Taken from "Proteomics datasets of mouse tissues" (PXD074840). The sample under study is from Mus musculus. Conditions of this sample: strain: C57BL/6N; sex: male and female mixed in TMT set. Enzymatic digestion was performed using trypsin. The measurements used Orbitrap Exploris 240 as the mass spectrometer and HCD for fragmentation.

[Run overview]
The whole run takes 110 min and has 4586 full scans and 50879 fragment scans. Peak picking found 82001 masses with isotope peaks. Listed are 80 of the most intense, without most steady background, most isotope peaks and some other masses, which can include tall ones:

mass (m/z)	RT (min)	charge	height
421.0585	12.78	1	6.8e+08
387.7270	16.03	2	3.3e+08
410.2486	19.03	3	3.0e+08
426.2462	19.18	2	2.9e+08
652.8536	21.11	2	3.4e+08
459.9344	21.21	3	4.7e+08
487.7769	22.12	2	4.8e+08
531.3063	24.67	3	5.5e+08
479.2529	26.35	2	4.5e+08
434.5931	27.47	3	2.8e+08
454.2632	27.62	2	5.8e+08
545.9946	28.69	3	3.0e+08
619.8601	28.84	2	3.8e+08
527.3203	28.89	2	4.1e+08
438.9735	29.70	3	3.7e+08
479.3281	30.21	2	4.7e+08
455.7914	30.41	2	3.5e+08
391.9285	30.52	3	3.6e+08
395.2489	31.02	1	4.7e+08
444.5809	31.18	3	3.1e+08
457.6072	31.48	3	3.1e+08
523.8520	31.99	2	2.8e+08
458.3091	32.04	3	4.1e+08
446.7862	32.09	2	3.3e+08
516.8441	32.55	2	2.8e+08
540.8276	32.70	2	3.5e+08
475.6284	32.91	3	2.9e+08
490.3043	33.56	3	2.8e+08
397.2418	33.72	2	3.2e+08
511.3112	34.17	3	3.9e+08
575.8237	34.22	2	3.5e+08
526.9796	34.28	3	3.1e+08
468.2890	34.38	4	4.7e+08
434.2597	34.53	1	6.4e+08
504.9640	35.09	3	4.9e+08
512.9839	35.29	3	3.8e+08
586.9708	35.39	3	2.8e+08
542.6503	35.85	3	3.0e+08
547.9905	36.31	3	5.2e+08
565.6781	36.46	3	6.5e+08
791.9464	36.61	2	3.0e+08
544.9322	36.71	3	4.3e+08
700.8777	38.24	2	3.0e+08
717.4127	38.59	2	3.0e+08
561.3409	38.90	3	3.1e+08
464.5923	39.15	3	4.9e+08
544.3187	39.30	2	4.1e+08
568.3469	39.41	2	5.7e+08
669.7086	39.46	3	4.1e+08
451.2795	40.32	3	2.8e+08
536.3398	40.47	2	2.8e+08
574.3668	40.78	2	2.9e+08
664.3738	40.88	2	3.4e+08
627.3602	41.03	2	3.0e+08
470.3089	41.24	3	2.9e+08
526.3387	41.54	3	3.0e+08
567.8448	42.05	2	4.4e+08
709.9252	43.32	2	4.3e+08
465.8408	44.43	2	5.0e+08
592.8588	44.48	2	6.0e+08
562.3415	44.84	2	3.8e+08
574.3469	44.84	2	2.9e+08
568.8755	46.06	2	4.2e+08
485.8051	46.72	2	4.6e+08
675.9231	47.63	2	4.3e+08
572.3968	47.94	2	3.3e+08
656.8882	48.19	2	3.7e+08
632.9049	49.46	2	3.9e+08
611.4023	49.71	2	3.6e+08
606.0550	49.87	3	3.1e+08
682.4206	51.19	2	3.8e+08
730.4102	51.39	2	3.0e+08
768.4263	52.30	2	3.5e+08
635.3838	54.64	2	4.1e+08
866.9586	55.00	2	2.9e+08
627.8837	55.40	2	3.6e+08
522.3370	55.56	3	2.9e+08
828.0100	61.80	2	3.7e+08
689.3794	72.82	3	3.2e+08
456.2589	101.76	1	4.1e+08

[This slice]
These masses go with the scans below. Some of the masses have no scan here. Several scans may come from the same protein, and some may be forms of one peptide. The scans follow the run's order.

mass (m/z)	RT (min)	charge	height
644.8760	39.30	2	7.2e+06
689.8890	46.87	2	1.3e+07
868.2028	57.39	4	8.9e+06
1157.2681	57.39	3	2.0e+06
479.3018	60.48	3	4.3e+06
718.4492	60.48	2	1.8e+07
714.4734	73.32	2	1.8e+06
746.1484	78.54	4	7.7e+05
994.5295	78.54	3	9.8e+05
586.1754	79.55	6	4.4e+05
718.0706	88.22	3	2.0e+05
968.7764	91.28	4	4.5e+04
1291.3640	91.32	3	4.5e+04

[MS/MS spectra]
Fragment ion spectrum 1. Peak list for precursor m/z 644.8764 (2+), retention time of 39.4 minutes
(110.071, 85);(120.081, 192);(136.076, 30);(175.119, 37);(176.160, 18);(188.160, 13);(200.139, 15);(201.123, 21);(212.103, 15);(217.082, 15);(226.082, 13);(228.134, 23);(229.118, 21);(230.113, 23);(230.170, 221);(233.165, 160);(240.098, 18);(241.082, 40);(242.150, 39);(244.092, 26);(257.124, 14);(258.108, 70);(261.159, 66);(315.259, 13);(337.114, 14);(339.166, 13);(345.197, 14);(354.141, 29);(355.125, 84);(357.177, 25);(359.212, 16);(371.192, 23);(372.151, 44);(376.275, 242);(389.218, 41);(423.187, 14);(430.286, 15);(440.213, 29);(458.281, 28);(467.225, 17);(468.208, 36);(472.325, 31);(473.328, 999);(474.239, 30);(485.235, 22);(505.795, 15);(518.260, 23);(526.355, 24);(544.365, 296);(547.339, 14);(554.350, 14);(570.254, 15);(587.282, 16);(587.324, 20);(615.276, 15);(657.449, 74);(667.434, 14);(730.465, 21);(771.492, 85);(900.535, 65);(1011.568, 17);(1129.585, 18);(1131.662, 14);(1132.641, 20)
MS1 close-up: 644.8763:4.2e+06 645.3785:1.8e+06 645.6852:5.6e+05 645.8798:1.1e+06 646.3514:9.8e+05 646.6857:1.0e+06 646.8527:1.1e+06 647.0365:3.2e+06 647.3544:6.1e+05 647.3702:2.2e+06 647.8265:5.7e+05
Annotated peaks:
F immonium	120.081
internal NL-28	200.139
internal EN-18	226.082
internal NL	228.134
internal QE-28	230.113
intact tag	230.170
a2	233.165
internal QE-18	240.098
internal LQ	242.150
internal EN	244.092
internal QE	258.108
b2	261.159
internal ENL-18	339.166
internal QEN-18	354.141
internal ENL	357.177
internal LQE	371.192
internal QEN	372.151
y1	376.275
b3	389.218
y2	473.328
internal LQEN	485.235
y7-18(2+)	505.795
b4	518.260
y3-18	526.355
y3	544.365
b5-17	615.276
y4	657.449
y5	771.492
y6	900.535
y7-17	1011.568
Sequence: FLQENLAPK[TMT6plex] (confident, 99%)

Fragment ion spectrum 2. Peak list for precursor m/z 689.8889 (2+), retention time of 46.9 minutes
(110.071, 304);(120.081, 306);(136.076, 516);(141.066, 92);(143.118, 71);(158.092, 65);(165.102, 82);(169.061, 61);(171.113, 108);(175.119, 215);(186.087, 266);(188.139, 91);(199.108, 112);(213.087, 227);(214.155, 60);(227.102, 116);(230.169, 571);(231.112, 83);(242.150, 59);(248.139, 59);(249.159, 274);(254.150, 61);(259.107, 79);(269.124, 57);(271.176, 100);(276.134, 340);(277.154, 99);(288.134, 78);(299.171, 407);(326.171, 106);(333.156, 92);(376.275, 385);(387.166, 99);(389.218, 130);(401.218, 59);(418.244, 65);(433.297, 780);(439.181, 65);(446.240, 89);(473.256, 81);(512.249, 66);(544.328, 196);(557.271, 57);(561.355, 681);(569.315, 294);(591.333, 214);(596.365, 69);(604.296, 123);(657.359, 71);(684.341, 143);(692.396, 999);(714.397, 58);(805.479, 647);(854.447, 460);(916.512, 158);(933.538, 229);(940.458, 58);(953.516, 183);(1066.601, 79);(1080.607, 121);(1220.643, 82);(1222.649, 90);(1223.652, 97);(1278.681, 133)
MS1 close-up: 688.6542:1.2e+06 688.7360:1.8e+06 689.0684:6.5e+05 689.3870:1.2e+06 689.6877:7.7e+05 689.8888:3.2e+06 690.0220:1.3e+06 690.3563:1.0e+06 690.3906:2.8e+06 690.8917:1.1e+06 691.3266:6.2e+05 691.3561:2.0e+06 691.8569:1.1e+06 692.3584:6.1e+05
Annotated peaks:
F immonium	120.081
a2	143.118
internal GQ-28	158.092
b2	171.113
internal GQ	186.087
internal QL-28	214.155
intact tag	230.169
internal QL	242.150
internal QF-28	248.139
a3	271.176
internal QF	276.134
b3	299.171
internal GQF	333.156
y1	376.275
internal FQL	389.218
a4	418.244
y2	433.297
b4	446.240
y3-17	544.328
b5-17	557.271
y3	561.355
y4	692.396
y5	805.479
y6-17	916.512
y6	933.538
y7	1080.607
Sequence: IGQFQLMQGK[TMT6plex] (confident, 99%)

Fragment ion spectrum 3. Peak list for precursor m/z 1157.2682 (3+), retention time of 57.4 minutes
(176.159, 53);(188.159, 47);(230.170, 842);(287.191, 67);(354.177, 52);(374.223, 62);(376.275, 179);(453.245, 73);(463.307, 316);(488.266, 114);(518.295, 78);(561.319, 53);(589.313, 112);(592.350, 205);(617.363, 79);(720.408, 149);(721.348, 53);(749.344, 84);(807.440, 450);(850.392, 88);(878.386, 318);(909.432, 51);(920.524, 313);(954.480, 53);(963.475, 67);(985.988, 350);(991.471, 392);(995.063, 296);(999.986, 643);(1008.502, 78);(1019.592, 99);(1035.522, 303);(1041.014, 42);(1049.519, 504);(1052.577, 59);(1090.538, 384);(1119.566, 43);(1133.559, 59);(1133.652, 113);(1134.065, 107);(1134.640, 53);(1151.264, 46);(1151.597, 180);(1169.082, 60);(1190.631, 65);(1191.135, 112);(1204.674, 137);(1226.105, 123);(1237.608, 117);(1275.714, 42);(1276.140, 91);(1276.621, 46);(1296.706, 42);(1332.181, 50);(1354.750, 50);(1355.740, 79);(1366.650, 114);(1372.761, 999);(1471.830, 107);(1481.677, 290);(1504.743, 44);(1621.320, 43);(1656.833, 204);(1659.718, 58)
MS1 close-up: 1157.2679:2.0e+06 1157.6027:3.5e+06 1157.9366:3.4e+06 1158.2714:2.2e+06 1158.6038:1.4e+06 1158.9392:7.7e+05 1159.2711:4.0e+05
Annotated peaks:
intact tag	230.170
b1	287.191
internal PAAN	354.177
b2	374.223
y1	376.275
internal PAANV	453.245
y2	463.307
b3	488.266
internal C[Carbamidomethyl]K[TMT6plex]	518.295
a4	561.319
b4	589.313
y3	592.350
internal C[Carbamidomethyl]K[TMT6plex]V	617.363
y4	720.408
a5	721.348
b5	749.344
y5	807.440
a6	850.392
b6	878.386
y6	920.524
a7	963.475
b7	991.471
y14(2+)	995.063
b13(2+)	999.986
y7	1019.592
b14-17(2+)	1041.014
b14(2+)	1049.519
y15(2+)	1052.577
b8	1090.538
b16(2+)	1133.559
b16(2+) M+1	1134.065
precursor-18(3+)	1151.264
precursor-17(3+)	1151.597
b17(2+)	1169.082
y17(2+)	1190.631
y17(2+) M+1	1191.135
y9	1204.674
b18(2+)	1226.105
b9	1237.608
y10	1275.714
y19(2+)	1296.706
b20(2+)	1332.181
y11-18	1354.750
y11-17	1355.740
b10	1366.650
y11	1372.761
y12	1471.830
b11	1481.677
Sequence: [TMT6plex]-GSNTC[Carbamidomethyl]ELVFEDC[Carbamidomethyl]K[TMT6plex]VPAANVLSQESK[TMT6plex] (confident, 99%)

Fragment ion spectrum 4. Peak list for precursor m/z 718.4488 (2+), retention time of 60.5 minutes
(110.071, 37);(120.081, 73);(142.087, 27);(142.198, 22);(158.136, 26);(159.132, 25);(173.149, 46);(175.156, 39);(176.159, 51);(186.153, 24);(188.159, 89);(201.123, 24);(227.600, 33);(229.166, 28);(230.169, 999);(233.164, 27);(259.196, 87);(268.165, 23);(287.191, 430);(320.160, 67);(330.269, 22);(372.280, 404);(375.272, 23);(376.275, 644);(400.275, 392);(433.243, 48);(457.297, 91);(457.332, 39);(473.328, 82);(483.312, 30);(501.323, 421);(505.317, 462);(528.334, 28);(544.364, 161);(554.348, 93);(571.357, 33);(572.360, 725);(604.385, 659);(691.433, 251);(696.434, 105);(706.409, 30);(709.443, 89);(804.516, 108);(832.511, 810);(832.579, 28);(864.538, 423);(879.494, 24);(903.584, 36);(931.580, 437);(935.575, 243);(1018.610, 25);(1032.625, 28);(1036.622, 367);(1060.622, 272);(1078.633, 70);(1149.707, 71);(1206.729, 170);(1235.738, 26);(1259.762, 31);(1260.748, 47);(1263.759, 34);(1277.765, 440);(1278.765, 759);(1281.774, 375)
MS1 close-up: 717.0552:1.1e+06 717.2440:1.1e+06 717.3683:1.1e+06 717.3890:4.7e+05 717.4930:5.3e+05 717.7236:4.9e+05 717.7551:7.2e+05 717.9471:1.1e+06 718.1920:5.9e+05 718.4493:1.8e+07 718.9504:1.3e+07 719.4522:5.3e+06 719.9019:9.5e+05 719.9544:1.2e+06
Annotated peaks:
F immonium	120.081
intact tag	230.169
a1	259.196
b1	287.191
internal TAF	320.160
a2	372.280
y1	376.275
b2	400.275
internal ITAF	433.243
a3	473.328
b3-18	483.312
b3	501.323
y2	505.317
a4	544.364
b4-18	554.348
b4	572.360
y3	604.385
precursor-18(2+)	709.443
a6	804.516
b6	832.511
y5	864.538
a7	903.584
b7	931.580
y6	935.575
y7-18	1018.610
a8	1032.625
y7	1036.622
b8	1060.622
y8	1149.707
Sequence: [TMT6plex]-GITAFIVEK[TMT6plex] (confident, 99%)

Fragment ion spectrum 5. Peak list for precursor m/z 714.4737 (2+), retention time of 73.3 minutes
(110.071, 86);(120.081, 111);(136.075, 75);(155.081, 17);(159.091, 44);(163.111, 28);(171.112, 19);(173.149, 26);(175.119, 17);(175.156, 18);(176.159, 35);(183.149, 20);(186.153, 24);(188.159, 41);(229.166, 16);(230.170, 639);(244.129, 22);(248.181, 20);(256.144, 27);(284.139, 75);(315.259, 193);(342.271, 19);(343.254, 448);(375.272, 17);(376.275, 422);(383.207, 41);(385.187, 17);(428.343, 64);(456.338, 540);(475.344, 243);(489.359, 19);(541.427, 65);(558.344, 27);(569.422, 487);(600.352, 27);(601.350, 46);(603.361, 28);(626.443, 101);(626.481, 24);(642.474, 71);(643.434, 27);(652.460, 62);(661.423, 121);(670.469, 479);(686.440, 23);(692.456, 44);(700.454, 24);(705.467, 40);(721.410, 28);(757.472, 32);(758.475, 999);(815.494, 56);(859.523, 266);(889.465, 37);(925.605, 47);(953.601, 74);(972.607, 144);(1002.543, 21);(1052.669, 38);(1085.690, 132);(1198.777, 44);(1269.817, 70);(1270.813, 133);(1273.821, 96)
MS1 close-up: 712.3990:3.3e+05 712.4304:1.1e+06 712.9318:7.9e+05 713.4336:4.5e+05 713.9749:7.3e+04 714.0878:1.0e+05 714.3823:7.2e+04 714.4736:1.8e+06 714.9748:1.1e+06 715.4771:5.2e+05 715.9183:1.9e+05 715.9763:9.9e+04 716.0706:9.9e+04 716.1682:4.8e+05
Annotated peaks:
W immonium	159.091
intact tag	230.170
internal PW-28	256.144
internal PW	284.139
a1	315.259
b1	343.254
y1	376.275
internal PWV	383.207
internal TPW	385.187
a2	428.343
b2	456.338
y2	475.344
a3	541.427
b3	569.422
a4	642.474
b4-18	652.460
y3	661.423
b4	670.469
precursor-18(2+)	705.467
y4	758.475
y5	859.523
a6	925.605
b6	953.601
y6	972.607
b7	1052.669
y7	1085.690
Sequence: [TMT6plex]-LLLTPWVK[TMT6plex] (confident, 99%)

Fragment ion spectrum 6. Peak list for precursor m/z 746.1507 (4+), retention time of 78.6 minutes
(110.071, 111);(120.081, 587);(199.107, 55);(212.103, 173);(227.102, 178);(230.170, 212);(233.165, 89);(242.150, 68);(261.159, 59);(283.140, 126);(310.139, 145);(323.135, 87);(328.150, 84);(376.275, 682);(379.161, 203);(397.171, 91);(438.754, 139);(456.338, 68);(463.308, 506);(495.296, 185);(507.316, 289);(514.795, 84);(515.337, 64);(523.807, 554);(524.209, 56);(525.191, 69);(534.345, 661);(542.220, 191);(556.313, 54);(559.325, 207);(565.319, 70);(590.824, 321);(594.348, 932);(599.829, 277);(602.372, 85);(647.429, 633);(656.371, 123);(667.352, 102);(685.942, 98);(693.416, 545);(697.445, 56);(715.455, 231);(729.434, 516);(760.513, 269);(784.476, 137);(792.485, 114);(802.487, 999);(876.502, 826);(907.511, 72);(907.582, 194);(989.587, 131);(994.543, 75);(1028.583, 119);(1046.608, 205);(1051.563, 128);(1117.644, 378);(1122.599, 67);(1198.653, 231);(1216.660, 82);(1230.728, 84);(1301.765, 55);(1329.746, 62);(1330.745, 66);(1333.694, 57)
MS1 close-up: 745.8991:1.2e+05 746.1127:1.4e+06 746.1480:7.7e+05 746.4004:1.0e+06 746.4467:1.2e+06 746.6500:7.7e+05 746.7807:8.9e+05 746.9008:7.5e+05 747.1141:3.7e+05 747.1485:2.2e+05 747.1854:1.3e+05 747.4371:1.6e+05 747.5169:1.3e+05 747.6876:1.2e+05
Annotated peaks:
F immonium	120.081
internal EP-28	199.107
internal PN	212.103
internal EP	227.102
intact tag	230.170
internal FI-28	233.165
internal IGA	242.150
internal FI	261.159
internal PNA	283.140
y1	376.275
b2	456.338
y2	507.316
internal PNAGSD	542.220
y3	594.348
y11(2+)	667.352
y4	693.416
b5	729.434
y5	792.485
b6	876.502
y6	907.511
b7	989.587
y7	994.543
b8	1046.608
y8	1051.563
b9	1117.644
y9	1122.599
b10	1230.728
b11	1301.765
y11	1333.694
Sequence: [TMT6plex]-LISGEFIGALAMSEPNAGSDVVSMK[TMT6plex] (confident, 99%)
Probable co-eluting peptide: [TMT6plex]-TLASLSPETSLFIIASK[TMT6plex]/3 at m/z 746.11, with y2 463.308, b3 515.337, y3 534.345, b4 602.372, y4 647.429, b5 715.455, y5 760.513, b6 802.487, y6 907.582, b8 1028.583, b10 1216.660, b11 1329.746

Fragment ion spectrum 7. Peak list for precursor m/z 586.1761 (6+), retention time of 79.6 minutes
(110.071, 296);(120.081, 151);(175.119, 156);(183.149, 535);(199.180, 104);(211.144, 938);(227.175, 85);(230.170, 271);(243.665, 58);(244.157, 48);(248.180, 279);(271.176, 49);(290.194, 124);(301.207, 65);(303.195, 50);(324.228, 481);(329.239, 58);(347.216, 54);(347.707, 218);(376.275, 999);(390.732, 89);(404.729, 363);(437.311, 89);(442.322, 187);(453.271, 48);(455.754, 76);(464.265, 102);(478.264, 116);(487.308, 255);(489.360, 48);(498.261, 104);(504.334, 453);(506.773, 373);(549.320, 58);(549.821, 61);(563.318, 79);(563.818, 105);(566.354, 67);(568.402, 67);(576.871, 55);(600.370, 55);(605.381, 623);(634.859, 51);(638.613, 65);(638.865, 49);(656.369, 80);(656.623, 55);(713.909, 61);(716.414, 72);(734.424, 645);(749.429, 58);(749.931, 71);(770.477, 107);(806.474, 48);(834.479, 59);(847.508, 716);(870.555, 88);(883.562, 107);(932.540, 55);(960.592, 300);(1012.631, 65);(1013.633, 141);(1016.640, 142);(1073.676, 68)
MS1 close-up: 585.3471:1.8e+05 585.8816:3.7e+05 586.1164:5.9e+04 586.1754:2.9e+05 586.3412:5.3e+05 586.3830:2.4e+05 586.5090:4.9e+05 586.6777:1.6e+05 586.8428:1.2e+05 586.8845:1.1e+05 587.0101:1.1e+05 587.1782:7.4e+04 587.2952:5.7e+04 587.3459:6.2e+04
Annotated peaks: none
Sequence: unidentified

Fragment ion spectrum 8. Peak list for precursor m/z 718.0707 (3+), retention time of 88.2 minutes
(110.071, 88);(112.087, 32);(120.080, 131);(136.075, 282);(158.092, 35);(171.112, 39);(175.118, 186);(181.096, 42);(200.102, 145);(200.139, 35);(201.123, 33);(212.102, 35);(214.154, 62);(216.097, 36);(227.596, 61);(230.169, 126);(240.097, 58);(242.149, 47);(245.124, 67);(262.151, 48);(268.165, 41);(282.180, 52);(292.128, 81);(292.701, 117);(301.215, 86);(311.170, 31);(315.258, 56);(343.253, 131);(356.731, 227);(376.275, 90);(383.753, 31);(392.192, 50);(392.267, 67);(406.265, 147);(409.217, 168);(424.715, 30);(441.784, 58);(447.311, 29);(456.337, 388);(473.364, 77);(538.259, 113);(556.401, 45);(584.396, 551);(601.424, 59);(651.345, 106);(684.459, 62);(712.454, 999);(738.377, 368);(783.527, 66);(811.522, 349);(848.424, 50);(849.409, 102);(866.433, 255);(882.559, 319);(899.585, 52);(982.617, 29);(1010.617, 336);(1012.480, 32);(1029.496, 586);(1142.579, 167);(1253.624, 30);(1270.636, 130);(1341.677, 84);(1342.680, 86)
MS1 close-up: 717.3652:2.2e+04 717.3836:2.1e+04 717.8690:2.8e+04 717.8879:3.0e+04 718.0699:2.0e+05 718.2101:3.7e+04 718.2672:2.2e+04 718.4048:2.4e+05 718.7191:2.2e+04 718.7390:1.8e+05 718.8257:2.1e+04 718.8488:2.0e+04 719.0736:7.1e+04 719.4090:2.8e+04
Annotated peaks:
R-17 immonium	112.087
F immonium	120.080
Y immonium	136.075
y1-17	158.092
internal VA	171.112
y1	175.118
internal AQ	200.102
internal SI	201.123
internal LQ-28	214.154
internal QS	216.097
intact tag	230.169
internal LQ	242.149
y2-17	245.124
y2	262.151
internal YQ	292.128
a1	315.258
b1	343.253
y3-17	392.192
y3	409.217
y7-18(2+)	424.715
b2	456.337
y4	538.259
a3	556.401
b3	584.396
y5	651.345
a4	684.459
b4	712.454
y6	738.377
a5	783.527
b5	811.522
y7-18	848.424
y7-17	849.409
y7	866.433
b6	882.559
a7	982.617
b7	1010.617
y8-17	1012.480
y8	1029.496
y9	1142.579
y10-17	1253.624
y10	1270.636
y11	1341.677
y11 M+1	1342.680
Sequence: [TMT6plex]-LLQQVAQIYQSIEFSR (confident, 99%)

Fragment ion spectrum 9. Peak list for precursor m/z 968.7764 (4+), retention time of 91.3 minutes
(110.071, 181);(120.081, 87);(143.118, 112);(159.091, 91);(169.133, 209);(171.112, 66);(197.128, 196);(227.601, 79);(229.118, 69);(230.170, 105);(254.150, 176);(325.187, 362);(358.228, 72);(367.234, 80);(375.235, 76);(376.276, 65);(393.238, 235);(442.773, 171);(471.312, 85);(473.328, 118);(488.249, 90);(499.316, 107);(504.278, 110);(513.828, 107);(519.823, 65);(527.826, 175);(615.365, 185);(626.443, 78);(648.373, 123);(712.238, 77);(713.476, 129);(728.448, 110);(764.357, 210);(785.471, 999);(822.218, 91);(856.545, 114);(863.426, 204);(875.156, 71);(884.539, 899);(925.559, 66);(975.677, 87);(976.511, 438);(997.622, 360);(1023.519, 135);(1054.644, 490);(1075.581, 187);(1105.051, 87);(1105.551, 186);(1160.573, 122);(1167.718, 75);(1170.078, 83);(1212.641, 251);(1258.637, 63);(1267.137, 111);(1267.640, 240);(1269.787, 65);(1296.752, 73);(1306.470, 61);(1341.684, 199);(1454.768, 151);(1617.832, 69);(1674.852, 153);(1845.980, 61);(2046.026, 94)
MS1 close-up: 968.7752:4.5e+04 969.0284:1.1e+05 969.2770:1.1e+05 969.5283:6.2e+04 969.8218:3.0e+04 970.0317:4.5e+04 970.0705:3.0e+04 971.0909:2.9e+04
Annotated peaks:
H immonium	110.071
internal LG-28	143.118
internal PV-28	169.133
internal LG	171.112
internal PV	197.128
intact tag	230.170
internal PVQ	325.187
b1	358.228
y3	375.235
b2	471.312
internal PVQY	488.249
y4	504.278
b4	615.365
b5	728.448
y6	764.357
b6	785.471
a7	856.545
y7	863.426
b7	884.539
y8	976.511
b8	997.622
y19(2+)	1023.519
b9	1054.644
y9	1075.581
y20(2+)	1105.051
y20(2+) M+1	1105.551
y21-17(2+)	1160.573
b10	1167.718
y10	1212.641
y23-17(2+)	1258.637
y23(2+)	1267.137
y23(2+) M+1	1267.640
y11	1341.684
y12	1454.768
y13	1617.832
y14	1674.852
y19	2046.026
Sequence: [TMT6plex]-QLGSLGVLGITAPVQYGGSGLGYLEHVLVMEEISR (confident, 99%)

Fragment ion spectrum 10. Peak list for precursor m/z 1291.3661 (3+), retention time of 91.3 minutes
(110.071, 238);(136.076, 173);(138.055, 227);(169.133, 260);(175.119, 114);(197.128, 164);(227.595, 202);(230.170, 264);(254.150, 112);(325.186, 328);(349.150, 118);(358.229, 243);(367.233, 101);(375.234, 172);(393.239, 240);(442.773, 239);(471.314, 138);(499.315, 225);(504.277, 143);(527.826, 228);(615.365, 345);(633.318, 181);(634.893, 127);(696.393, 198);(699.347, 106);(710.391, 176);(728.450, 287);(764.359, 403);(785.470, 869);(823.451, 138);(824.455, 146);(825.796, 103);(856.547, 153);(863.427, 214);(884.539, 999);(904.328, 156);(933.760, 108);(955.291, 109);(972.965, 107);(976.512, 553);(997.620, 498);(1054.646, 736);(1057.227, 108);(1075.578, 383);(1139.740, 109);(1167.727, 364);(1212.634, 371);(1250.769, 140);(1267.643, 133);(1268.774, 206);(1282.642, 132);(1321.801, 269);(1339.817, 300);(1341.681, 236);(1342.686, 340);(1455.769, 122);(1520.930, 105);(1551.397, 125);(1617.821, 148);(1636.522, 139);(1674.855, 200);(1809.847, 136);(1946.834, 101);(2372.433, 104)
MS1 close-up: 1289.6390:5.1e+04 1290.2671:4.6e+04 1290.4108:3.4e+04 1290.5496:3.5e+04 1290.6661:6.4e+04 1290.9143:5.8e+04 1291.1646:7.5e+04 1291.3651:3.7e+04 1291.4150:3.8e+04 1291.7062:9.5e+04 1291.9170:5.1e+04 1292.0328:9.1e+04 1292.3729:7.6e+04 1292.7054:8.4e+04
The same neutral mass as scan 9, at another charge and at about the same time. The peaks in common include that scan's y6, y7, y8, y9, y10, y11, y13 and y14.
Annotated peaks:
H immonium	110.071
Y immonium	136.076
internal PV-28	169.133
y1	175.119
internal PV	197.128
intact tag	230.170
internal PVQ	325.186
internal QYG	349.150
b1	358.229
y3	375.234
b2	471.314
y4	504.277
b4	615.365
y5	633.318
b5	728.450
y6	764.359
b6	785.470
a7	856.547
y7	863.427
b7	884.539
y8	976.512
b8	997.620
b9	1054.646
y9	1075.578
a10	1139.740
b10	1167.727
y10	1212.634
b11-18	1250.769
b11	1268.774
b12-18	1321.801
b12	1339.817
y11	1341.681
y11 M+1	1342.686
y13	1617.821
y14	1674.855
Sequence: [TMT6plex]-QLGSLGVLGITAPVQYGGSGLGYLEHVLVMEEISR (confident, 99%)

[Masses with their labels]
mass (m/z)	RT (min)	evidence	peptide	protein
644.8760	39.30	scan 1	FLQENLAPK[TMT6plex]	Ivd
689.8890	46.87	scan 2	IGQFQLMQGK[TMT6plex]	Ivd
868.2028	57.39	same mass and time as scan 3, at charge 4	[TMT6plex]-GSNTC[Carbamidomethyl]ELVFEDC[Carbamidomethyl]K[TMT6plex]VPAANVLSQESK[TMT6plex]	Ivd
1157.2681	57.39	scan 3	[TMT6plex]-GSNTC[Carbamidomethyl]ELVFEDC[Carbamidomethyl]K[TMT6plex]VPAANVLSQESK[TMT6plex]	Ivd
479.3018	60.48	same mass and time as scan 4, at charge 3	[TMT6plex]-GITAFIVEK[TMT6plex]	Ivd
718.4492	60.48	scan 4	[TMT6plex]-GITAFIVEK[TMT6plex]	Ivd
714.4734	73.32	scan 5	[TMT6plex]-LLLTPWVK[TMT6plex]	Eif3a
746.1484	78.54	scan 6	[TMT6plex]-LISGEFIGALAMSEPNAGSDVVSMK[TMT6plex]	Ivd
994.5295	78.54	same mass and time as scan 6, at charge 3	[TMT6plex]-LISGEFIGALAMSEPNAGSDVVSMK[TMT6plex]	Ivd
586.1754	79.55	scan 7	no label	-
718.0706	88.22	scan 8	[TMT6plex]-LLQQVAQIYQSIEFSR	Eif3a
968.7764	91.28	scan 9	[TMT6plex]-QLGSLGVLGITAPVQYGGSGLGYLEHVLVMEEISR	Ivd
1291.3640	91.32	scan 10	[TMT6plex]-QLGSLGVLGITAPVQYGGSGLGYLEHVLVMEEISR	Ivd

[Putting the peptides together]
- Scans 1, 2, 3, 4, 6, 9 and 10: 6 peptides of Isovaleryl-CoA dehydrogenase, mitochondrial (Ivd, Q9JHI5). These scans cover residues 57-65, 84-118, 154-178, 222-230, 248-272 and 317-326 of its 424 residues.
- Scans 5 and 8: 2 peptides of Eukaryotic translation initiation factor 3 subunit A (Eif3a, P23116). These scans cover residues 144-151 and 439-454 of its 1344 residues.